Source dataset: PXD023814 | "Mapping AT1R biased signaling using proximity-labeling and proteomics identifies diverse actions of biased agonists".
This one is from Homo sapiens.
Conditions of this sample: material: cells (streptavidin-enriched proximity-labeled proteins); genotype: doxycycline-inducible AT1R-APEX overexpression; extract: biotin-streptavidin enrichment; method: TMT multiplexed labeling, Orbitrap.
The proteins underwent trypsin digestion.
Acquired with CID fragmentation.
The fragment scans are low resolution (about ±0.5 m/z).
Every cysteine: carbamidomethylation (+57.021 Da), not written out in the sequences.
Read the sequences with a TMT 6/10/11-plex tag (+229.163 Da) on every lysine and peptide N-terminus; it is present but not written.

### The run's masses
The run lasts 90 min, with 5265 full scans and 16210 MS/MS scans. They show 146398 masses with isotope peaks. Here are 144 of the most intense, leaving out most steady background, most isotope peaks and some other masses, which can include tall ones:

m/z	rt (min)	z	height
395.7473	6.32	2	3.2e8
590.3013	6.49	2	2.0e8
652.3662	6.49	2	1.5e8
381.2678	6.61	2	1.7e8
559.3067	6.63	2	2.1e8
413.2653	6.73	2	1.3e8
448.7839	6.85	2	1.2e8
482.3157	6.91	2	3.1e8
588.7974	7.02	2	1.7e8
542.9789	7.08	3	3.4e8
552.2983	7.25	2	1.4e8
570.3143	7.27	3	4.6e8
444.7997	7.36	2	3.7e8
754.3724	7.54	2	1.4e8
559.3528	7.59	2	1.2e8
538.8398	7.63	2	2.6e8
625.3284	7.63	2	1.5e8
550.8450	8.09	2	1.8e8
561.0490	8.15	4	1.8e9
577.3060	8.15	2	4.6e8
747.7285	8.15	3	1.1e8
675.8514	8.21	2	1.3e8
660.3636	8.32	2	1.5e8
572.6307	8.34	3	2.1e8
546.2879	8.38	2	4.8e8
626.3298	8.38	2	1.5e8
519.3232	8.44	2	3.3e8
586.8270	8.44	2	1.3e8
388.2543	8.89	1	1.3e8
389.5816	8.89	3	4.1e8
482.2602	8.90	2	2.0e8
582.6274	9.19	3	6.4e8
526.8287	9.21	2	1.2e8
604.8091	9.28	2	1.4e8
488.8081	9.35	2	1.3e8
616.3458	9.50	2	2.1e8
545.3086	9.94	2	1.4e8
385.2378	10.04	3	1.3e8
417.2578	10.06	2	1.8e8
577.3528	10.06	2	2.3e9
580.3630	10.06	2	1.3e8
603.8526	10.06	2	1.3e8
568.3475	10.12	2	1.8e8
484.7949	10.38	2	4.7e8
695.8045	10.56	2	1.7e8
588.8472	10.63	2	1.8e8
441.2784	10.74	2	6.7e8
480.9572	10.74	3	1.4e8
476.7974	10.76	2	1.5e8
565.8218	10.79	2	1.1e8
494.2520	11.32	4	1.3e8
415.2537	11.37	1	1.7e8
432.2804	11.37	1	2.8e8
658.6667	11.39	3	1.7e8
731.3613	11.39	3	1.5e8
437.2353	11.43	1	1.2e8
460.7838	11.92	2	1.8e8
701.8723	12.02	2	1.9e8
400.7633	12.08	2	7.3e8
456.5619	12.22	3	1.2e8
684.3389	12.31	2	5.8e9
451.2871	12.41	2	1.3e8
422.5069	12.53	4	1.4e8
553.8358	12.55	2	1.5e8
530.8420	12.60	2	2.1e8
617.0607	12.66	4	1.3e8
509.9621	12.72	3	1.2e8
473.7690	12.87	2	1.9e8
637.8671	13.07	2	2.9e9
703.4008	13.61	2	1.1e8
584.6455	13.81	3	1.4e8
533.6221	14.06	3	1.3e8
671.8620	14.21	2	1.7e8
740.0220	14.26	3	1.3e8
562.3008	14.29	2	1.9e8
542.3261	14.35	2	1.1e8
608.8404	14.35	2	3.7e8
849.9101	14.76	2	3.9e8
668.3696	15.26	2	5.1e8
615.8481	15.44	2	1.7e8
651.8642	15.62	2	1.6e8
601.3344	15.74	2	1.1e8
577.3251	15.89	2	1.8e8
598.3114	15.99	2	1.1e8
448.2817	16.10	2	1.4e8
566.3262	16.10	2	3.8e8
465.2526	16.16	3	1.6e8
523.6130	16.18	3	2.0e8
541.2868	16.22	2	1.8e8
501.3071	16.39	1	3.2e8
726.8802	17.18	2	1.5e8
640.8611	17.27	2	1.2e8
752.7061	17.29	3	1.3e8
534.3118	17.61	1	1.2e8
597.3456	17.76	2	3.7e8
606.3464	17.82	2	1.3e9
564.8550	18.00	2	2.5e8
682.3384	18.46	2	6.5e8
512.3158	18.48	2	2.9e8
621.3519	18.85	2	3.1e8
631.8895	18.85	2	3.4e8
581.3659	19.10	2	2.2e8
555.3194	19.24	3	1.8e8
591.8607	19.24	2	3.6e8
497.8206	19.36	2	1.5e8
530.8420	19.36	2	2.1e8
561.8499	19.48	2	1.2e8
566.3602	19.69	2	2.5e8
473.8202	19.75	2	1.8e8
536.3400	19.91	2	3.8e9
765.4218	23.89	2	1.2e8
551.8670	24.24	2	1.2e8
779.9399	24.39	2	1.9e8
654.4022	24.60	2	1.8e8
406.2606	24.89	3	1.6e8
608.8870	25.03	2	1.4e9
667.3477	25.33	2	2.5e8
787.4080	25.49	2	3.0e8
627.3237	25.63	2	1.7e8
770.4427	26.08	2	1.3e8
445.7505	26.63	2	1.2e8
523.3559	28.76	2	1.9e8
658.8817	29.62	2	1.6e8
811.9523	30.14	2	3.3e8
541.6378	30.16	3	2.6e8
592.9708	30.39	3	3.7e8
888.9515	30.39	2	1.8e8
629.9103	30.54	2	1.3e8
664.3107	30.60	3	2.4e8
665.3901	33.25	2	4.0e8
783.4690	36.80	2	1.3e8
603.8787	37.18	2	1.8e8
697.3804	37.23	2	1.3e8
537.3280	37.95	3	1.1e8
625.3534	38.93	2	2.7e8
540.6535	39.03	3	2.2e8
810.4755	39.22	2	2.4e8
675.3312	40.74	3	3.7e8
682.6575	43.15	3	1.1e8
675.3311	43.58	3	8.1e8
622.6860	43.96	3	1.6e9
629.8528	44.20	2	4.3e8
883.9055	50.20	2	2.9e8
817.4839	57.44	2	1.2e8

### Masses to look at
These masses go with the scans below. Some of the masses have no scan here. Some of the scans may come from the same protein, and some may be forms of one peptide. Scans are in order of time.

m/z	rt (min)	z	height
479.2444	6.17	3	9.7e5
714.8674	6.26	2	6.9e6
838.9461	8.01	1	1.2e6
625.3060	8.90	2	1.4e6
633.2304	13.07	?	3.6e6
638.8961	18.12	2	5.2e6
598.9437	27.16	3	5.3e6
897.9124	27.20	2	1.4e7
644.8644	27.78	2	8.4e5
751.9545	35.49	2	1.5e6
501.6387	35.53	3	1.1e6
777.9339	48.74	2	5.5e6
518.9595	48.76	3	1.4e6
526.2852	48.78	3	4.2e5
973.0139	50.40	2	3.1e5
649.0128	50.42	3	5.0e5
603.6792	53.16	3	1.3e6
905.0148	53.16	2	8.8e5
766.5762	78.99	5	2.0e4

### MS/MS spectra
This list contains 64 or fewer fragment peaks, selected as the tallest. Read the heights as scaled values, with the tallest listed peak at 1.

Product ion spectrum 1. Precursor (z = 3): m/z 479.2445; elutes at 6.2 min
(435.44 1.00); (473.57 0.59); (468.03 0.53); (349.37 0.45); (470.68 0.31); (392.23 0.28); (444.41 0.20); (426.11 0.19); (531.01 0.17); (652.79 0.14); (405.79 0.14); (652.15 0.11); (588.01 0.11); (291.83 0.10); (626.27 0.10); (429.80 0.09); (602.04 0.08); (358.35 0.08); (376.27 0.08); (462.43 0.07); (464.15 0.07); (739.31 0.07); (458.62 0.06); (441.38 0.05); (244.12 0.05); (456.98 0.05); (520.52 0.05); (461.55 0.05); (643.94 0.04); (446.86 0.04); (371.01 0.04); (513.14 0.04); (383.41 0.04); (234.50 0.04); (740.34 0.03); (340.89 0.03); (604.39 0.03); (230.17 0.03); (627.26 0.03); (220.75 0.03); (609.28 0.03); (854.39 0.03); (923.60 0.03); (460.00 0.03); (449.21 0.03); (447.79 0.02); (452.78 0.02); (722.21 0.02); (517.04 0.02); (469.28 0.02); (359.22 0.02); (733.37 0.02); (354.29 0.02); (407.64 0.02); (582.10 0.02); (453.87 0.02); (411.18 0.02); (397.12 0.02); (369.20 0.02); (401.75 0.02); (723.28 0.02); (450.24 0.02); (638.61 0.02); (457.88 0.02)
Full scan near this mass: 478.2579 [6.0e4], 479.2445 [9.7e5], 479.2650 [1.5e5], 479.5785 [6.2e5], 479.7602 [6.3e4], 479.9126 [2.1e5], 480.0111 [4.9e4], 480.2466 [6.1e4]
Explained peaks: 435.44 is b9+++ | 473.57 is precursor-H2O+++ | 468.03 is b2 | 349.37 is b4++ | 392.23 is b8+++ | 531.01 is b7++ | 652.79 is b9++ | 405.79 is b5++ | 588.01 is b8++ | 291.83 is b3++ | 626.27 is y5 | 376.27 is y3 | 462.43 is b6++ | 739.31 is y6 | 244.12 is y2-H2O | 513.14 is y4 | 740.34 is y6 13C | 627.26 is y5 13C | 854.39 is y7 | 923.60 is b6
Proposed peptide: THNDIIHNEN (99%)
From: Ezrin (EZR, P15311)

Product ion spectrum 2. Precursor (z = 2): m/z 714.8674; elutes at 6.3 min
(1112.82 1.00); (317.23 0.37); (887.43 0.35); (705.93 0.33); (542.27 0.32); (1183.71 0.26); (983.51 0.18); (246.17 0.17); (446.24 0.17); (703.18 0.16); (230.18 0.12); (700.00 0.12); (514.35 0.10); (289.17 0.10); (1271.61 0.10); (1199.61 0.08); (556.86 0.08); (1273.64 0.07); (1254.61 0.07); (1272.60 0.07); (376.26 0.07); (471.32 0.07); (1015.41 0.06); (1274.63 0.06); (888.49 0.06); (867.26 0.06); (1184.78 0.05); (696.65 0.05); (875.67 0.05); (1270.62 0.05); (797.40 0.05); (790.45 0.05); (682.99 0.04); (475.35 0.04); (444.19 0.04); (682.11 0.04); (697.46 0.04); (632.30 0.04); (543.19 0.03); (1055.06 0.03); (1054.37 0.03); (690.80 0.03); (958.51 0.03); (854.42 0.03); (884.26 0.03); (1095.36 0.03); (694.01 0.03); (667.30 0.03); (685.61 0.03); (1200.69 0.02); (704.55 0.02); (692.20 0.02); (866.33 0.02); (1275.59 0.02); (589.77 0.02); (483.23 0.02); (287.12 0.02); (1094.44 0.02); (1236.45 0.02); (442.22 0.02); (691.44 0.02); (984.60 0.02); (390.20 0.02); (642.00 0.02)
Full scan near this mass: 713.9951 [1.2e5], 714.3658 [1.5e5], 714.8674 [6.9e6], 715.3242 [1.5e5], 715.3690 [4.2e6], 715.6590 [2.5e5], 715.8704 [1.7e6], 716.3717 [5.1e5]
Explained peaks: 317.23 is b1 | 887.43 is y9 | 705.93 is precursor-H2O++ | 542.27 is b4 | 1183.71 is b11 | 983.51 is b9 | 246.17 is y2 | 446.24 is y4 | 703.18 is y7 | 514.35 is a4 | 289.17 is a1 | 556.86 is y12++ | 1254.61 is b12 | 471.32 is b3 | 1015.41 is y11 | 888.49 is y9 13C | 1184.78 is b11 13C | 797.40 is b7 | 790.45 is y8 | 444.19 is y9++ | 632.30 is y6 | 543.19 is b4 13C | 958.51 is y10 | 854.42 is b8 | 1094.44 is y12-H2O | 984.60 is b9 13C
Proposed peptide: SPGAPSAGEAEAR (99%)
From: NHS-like protein 1 (NHSL1, Q5SYE7)

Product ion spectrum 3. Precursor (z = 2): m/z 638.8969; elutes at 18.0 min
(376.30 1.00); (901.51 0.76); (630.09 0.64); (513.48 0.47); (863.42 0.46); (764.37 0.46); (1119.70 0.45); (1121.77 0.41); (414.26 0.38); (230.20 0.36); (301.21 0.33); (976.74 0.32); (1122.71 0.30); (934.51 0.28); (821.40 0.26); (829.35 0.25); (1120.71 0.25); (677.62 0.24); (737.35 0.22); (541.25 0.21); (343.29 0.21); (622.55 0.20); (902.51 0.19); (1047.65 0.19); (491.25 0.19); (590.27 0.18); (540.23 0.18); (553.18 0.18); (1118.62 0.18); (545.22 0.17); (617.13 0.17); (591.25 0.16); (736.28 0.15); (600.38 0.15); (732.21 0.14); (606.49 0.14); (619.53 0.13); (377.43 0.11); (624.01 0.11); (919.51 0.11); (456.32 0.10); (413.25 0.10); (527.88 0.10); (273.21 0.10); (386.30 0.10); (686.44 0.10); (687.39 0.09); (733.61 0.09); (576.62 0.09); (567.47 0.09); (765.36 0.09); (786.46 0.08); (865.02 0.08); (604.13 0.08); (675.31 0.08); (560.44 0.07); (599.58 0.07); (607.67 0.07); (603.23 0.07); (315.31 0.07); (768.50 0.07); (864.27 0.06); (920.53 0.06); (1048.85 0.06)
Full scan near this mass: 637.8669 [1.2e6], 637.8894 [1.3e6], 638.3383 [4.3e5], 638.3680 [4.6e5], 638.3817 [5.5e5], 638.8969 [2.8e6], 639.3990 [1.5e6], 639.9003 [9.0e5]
Explained peaks: 376.30 is y1 | 901.51 is b7 | 630.09 is precursor-H2O++ | 513.48 is b3 | 863.42 is y6 | 764.37 is y5 | 414.26 is b2 | 301.21 is b1 | 976.74 is y7 | 677.62 is y4 | 902.51 is b7 13C | 491.25 is y2 | 590.27 is y3 | 600.38 is b4 | 377.43 is y1 13C | 273.21 is a1 | 386.30 is a2 | 765.36 is y5 13C | 786.46 is b6 | 768.50 is b6-H2O | 864.27 is y6 13C
Proposed peptide: AIVSSVDK (99%)
From: Ras GTPase-activating-like protein IQGAP1 (IQGAP1, P46940)

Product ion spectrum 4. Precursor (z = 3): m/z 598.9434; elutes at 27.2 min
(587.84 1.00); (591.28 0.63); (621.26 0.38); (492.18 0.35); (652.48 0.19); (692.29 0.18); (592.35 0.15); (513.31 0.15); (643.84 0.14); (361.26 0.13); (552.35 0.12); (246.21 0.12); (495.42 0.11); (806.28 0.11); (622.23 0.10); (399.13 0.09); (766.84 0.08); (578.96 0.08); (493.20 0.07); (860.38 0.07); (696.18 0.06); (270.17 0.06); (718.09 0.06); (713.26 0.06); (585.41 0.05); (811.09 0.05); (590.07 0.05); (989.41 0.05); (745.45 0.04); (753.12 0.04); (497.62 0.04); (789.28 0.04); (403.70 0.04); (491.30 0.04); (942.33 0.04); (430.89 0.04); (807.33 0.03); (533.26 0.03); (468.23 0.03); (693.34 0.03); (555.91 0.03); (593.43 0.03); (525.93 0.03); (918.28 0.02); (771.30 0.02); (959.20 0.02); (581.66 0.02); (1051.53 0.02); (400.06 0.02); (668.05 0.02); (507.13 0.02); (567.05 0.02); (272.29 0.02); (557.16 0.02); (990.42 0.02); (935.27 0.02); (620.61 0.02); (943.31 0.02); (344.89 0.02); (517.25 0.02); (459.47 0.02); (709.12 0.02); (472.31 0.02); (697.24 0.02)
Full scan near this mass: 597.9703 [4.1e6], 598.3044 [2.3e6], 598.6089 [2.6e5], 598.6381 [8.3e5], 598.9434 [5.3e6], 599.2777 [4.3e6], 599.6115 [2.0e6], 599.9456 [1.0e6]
Explained peaks: 587.84 is b9++ | 591.28 is b3 | 621.26 is y5 | 492.18 is y4 or b2 | 652.48 is y12++ or b10++ | 692.29 is y6 | 592.35 is b3 13C | 361.26 is y3 | 552.35 is b8++ | 246.21 is y2 | 495.42 is b7++ | 806.28 is y7 | 622.23 is y5 13C | 860.38 is b6 | 989.41 is b7 | 745.45 is b5 | 789.28 is y7-NH3 | 403.70 is y7++ | 807.33 is y7 13C | 468.23 is y8++ | 693.34 is y6 13C | 918.28 is y8-NH3 | 990.42 is b7 13C
Proposed peptide: FDVPGDENAEMDAR (99%)
From: Ras GTPase-activating-like protein IQGAP1 (IQGAP1, P46940)

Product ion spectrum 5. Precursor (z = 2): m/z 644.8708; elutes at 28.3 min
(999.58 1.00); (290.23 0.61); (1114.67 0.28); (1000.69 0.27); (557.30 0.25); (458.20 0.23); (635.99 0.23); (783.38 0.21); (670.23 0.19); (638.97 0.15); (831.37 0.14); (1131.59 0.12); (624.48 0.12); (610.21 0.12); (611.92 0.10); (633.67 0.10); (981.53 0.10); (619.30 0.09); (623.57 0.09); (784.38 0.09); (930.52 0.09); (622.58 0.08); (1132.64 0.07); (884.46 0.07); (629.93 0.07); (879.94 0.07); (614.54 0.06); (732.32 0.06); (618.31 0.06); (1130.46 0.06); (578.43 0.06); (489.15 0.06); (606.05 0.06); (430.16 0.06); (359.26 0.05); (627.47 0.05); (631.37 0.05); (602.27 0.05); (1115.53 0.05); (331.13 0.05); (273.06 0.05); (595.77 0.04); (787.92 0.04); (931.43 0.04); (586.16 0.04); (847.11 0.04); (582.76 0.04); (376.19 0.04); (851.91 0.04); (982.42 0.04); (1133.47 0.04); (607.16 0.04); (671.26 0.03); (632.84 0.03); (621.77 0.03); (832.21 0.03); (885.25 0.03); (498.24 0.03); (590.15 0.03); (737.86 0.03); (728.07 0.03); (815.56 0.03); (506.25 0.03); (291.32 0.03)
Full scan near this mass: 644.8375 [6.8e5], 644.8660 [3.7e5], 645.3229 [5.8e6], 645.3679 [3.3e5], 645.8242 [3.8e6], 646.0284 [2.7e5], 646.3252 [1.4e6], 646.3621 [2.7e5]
Explained peaks: 999.58 is b7 | 290.23 is y2 | 1114.67 is b8 | 1000.69 is b7 13C | 557.30 is b3 | 458.20 is b2 | 635.99 is precursor-H2O++ | 783.38 is b5 | 831.37 is y7 | 981.53 is b7-H2O | 619.30 is y5 | 784.38 is b5 13C | 930.52 is y8 | 884.46 is b6 | 732.32 is y6 | 489.15 is y4-NH3 | 430.16 is a2 | 359.26 is b1 | 602.27 is y5-NH3 | 1115.53 is b8 13C | 331.13 is a1 | 273.06 is y2-NH3 | 931.43 is y8 13C | 982.42 is b7-H2O 13C | 832.21 is y7 13C | 506.25 is y4
Proposed peptide: EVVLLTDDR (99%)
From: Telomerase-binding protein EST1A (SMG6, Q86US8)

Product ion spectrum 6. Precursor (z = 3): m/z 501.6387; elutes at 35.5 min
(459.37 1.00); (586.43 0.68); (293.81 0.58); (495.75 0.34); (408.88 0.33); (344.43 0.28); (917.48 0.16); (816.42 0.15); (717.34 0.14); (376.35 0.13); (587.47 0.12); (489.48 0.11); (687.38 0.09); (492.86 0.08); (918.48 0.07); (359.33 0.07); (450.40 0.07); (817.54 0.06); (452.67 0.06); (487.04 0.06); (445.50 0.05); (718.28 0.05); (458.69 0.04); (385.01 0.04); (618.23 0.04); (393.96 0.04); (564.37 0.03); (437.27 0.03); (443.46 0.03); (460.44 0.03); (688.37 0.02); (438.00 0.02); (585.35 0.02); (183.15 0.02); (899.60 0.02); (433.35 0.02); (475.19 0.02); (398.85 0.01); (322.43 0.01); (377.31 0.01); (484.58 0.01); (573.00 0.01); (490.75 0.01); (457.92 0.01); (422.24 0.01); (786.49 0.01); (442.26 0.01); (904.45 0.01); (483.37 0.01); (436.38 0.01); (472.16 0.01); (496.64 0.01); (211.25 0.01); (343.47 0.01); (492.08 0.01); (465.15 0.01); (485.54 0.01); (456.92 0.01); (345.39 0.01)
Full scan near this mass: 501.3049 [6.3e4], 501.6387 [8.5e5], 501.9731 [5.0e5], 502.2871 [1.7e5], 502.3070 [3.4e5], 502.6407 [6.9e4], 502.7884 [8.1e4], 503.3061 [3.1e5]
Explained peaks: 459.37 is b6++ | 586.43 is y3 | 293.81 is y3++ | 495.75 is precursor-H2O+++ | 408.88 is b5++ | 344.43 is y4++ | 917.48 is b6 | 816.42 is b5 | 717.34 is b4 | 376.35 is y1 | 587.47 is y3 13C | 489.48 is y2 | 687.38 is y4 | 492.86 is y7++ | 918.48 is b6 13C | 450.40 is b6-H2O++ | 817.54 is b5 13C | 718.28 is b4 13C | 618.23 is b3 | 393.96 is y5++ | 564.37 is b8++ | 443.46 is y6++ | 688.37 is y4 13C | 377.31 is y1 13C
Proposed peptide: CEVVVTPLK (99%)
From: Natural cytotoxicity triggering receptor 3 ligand 1 (NCR3LG1, Q68D85)

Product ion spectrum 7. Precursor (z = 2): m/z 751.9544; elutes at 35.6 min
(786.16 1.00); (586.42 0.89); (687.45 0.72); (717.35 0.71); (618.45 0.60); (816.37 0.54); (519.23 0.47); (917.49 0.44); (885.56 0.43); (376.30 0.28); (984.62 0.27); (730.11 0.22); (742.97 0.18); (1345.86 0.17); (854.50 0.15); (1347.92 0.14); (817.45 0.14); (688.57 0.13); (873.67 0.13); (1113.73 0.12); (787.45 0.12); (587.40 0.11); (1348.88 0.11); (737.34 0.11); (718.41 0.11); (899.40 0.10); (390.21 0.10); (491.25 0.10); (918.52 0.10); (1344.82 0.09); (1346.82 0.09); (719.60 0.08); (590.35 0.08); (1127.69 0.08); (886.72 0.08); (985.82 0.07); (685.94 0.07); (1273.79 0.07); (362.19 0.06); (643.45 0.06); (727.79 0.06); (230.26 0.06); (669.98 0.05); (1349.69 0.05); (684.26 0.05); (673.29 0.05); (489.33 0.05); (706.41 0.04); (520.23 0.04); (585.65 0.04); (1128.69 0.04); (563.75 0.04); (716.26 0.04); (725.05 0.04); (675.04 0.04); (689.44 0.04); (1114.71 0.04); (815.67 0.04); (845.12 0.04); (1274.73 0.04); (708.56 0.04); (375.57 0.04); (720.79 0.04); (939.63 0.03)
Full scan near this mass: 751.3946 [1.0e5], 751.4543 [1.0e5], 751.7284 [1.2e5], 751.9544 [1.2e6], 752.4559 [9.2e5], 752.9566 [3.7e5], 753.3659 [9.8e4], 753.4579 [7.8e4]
The same neutral mass as scan 6, at another charge and at about the same time. Shared peaks include that scan's b3, b4, b5, b6, y1, y2, y3 and y4.
Explained peaks: 586.42 is y3 | 687.45 is y4 | 717.35 is b4 | 618.45 is b3 | 816.37 is b5 | 519.23 is b2 | 917.49 is b6 | 885.56 is y6 | 376.30 is y1 | 984.62 is y7 | 742.97 is precursor-H2O++ | 817.45 is b5 13C | 688.57 is y4 13C | 1113.73 is y8 | 587.40 is y3 13C | 718.41 is b4 13C | 899.40 is b6-H2O | 390.21 is b1 | 491.25 is a2 | 918.52 is b6 13C | 590.35 is a3 | 1127.69 is b8 | 886.72 is y6 13C | 985.82 is y7 13C | 362.19 is a1 | 489.33 is y2 | 520.23 is b2 13C | 1128.69 is b8 13C | 1114.71 is y8 13C
Proposed peptide: CEVVVTPLK (99%)
From: Natural cytotoxicity triggering receptor 3 ligand 1 (NCR3LG1, Q68D85)

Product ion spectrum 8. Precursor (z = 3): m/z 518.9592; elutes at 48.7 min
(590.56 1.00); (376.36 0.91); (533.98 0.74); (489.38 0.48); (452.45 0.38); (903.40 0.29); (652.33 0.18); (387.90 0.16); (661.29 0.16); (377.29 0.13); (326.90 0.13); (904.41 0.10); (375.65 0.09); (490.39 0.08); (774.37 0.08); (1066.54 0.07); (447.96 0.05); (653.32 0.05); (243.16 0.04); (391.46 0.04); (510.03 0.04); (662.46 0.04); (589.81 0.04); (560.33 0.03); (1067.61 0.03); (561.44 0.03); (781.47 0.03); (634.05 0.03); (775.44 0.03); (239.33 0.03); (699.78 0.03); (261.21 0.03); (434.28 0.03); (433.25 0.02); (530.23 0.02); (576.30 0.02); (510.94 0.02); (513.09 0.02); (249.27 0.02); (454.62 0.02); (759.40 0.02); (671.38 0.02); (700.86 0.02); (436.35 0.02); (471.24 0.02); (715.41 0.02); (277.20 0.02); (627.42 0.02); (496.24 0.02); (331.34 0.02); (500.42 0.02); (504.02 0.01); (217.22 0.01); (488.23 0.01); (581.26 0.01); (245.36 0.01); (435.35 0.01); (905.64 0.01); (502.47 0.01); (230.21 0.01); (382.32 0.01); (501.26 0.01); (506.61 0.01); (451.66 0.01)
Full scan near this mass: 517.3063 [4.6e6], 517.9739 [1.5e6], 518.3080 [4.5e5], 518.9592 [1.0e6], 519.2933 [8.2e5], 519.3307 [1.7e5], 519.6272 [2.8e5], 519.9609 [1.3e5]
Explained peaks: 590.56 is b8++ | 376.36 is y1 | 533.98 is b7++ | 489.38 is y2 | 452.45 is b6++ | 903.40 is b6 | 652.33 is y3 | 387.90 is b5++ | 661.29 is b4 | 377.29 is y1 13C | 326.90 is y3++ | 904.41 is b6 13C | 490.39 is y2 13C | 774.37 is b5 | 1066.54 is b7 | 447.96 is y5++ | 653.32 is y3 13C | 391.46 is y4++ | 662.46 is b4 13C | 1067.61 is b7 13C | 781.47 is y4 | 775.44 is b5 13C | 530.23 is b3
Proposed peptide: DNAMLEYLK (99%)
From: Ezrin (EZR, P15311)

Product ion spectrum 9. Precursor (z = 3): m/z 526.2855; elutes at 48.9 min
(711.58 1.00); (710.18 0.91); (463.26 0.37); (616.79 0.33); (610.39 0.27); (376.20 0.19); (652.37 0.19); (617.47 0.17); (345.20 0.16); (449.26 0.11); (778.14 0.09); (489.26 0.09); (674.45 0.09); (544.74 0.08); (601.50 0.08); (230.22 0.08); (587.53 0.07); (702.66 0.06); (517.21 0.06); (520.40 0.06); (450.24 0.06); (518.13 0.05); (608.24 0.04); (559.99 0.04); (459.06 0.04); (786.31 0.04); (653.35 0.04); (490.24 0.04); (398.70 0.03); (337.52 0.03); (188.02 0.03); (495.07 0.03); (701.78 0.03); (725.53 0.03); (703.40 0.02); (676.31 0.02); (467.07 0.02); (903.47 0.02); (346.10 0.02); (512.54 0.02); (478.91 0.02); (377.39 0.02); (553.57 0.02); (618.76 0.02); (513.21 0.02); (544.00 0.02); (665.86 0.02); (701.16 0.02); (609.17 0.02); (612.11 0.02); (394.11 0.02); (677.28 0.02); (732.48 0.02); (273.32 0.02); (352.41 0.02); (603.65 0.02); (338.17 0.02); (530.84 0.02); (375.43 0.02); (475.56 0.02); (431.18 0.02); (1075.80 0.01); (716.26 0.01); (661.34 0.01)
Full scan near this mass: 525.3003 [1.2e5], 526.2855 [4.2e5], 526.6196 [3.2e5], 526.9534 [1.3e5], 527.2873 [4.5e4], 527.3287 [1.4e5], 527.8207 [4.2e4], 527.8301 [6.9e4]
Explained peaks: none made
Proposed peptide: unidentified

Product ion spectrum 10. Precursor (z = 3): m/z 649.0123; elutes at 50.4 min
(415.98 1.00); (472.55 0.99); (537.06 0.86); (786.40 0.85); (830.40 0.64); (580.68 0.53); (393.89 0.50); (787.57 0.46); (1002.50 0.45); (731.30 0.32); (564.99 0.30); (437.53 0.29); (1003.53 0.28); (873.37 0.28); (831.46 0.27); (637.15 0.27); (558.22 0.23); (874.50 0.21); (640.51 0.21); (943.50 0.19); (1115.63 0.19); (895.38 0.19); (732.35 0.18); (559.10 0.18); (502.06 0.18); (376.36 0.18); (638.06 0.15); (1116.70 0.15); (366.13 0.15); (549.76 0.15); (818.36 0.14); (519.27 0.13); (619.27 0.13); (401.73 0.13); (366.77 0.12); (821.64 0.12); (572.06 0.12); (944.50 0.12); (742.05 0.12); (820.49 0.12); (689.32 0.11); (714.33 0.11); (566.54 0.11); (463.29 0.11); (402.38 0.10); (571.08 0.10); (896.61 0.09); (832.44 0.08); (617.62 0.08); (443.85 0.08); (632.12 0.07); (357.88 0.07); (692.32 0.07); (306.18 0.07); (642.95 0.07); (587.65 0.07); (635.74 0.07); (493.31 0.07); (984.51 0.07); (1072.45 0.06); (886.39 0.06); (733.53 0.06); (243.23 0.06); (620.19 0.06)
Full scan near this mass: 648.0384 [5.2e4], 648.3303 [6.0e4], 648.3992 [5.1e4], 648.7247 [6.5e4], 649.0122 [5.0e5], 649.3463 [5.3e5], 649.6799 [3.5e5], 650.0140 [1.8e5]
Explained peaks: 537.06 is b7++ | 786.40 is y7 | 830.40 is b5 | 580.68 is b8++ | 393.89 is y7++ | 787.57 is y7 13C | 1002.50 is y9 | 731.30 is b4 | 437.53 is y8++ | 1003.53 is y9 13C | 873.37 is y8 | 831.46 is b5 13C | 558.22 is y10++ | 943.50 is b6 | 1115.63 is y10 | 732.35 is b4 13C | 502.06 is y9++ | 1116.70 is y10 13C | 519.27 is y4 | 944.50 is b6 13C | 820.49 is b13++ | 689.32 is y6 | 714.33 is b4-NH3 or b11++ | 306.18 is y2 | 642.95 is precursor-H2O+++ | 984.51 is y9-H2O | 1072.45 is b7 | 886.39 is b14++
Proposed peptide: CLNNVIESPGLNVMR (99%)
From: Band 4.1-like protein 5 (EPB41L5, Q9HCM4)

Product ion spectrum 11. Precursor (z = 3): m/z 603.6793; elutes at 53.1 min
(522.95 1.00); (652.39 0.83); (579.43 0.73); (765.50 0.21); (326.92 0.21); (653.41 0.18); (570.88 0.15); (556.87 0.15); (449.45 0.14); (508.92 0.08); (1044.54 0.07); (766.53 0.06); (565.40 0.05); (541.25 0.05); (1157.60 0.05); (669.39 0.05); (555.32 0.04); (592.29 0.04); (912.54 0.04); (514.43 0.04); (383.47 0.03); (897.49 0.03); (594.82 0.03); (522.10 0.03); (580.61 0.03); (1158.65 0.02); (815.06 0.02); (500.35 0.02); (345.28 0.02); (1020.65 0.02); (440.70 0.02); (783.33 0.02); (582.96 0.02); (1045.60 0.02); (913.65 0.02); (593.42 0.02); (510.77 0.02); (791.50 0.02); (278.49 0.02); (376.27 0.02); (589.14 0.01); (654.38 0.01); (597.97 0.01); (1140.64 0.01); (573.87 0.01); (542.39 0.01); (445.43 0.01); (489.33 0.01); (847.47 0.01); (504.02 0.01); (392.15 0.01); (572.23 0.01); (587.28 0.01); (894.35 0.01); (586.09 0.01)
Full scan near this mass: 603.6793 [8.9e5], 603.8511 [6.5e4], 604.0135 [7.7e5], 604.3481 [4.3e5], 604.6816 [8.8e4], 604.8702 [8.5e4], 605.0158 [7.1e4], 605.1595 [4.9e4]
Explained peaks: 522.95 is b7++ | 652.39 is y6 | 579.43 is b8++ | 765.50 is y7 | 326.92 is y6++ | 653.41 is y6 13C | 570.88 is y10++ | 449.45 is b6++ | 1044.54 is b7 | 766.53 is y7 13C | 541.25 is b3 | 1157.60 is b8 | 669.39 is b4 | 555.32 is y5 | 912.54 is y8 | 383.47 is y7++ | 897.49 is b6 | 1158.65 is b8 13C | 783.33 is b5 | 1045.60 is b7 13C | 913.65 is y8 13C | 542.39 is b3 13C
Proposed peptide: DPVQNNFIPPIVAR (99%)
From: Discoidin, CUB and LCCL domain-containing protein 1 (DCBLD1, Q8N8Z6)

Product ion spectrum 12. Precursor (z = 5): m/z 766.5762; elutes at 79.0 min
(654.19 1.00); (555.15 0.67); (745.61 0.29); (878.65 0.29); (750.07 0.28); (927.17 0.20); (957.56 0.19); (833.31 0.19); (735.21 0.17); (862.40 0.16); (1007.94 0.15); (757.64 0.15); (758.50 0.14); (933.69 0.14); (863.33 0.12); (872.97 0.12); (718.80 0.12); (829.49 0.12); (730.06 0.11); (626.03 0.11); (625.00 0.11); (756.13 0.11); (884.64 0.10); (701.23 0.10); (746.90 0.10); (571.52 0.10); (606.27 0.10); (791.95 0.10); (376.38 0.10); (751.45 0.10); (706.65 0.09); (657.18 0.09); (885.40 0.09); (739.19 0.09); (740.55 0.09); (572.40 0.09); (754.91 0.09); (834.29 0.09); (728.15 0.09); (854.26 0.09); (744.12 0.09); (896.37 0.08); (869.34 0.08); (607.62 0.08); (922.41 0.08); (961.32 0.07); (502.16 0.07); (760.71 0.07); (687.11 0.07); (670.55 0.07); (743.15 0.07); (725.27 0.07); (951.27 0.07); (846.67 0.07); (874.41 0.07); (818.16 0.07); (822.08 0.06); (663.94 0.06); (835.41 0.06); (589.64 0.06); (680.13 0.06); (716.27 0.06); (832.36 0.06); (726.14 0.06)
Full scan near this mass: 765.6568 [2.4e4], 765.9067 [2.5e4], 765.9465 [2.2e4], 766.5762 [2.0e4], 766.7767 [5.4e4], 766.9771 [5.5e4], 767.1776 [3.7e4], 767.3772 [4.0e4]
Explained peaks: 833.31 is b5 | 862.40 is y8 | 706.65 is b11++ | 834.29 is b5 13C | 922.41 is y16++ | 961.32 is y9 | 663.94 is y12++
Proposed peptide: VEMEDAHTAVVGIPHGLEDWSFFAVYDGHAGSR (90%)
From: Protein phosphatase 1B (PPM1B, O75688)

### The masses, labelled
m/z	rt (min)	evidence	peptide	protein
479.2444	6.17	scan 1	THNDIIHNEN	EZR
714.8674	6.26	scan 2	SPGAPSAGEAEAR	NHSL1
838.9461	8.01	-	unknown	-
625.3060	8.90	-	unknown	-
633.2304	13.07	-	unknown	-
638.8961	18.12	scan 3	AIVSSVDK	IQGAP1
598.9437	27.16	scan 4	FDVPGDENAEMDAR	IQGAP1
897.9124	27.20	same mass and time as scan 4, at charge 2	FDVPGDENAEMDAR	IQGAP1
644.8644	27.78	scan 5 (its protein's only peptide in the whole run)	EVVLLTDDR	SMG6 (rests on one peptide)
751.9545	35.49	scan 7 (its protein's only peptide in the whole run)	CEVVVTPLK	NCR3LG1 (rests on one peptide)
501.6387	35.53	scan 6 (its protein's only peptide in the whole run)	CEVVVTPLK	NCR3LG1 (rests on one peptide)
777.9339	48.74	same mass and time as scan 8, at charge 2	DNAMLEYLK	EZR
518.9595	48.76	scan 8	DNAMLEYLK	EZR
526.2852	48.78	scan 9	unknown	-
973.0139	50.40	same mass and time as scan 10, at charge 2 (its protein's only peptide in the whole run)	CLNNVIESPGLNVMR	EPB41L5 (rests on one peptide)
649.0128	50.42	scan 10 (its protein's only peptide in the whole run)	CLNNVIESPGLNVMR	EPB41L5 (rests on one peptide)
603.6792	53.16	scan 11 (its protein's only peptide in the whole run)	DPVQNNFIPPIVAR	DCBLD1 (rests on one peptide)
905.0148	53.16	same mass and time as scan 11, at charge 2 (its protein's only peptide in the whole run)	DPVQNNFIPPIVAR	DCBLD1 (rests on one peptide)
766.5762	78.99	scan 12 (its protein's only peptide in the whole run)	VEMEDAHTAVVGIPHGLEDWSFFAVYDGHAGSR	PPM1B (rests on one peptide)

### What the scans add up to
- Scans 1 and 8: 2 peptides of Ezrin (EZR, P15311). These scans cover residues 185-193 and 548-557 of its 586 residues.
- Scans 3 and 4: 2 peptides of Ras GTPase-activating-like protein IQGAP1 (IQGAP1, P46940). These scans cover residues 1148-1155 and 1369-1382 of its 1657 residues.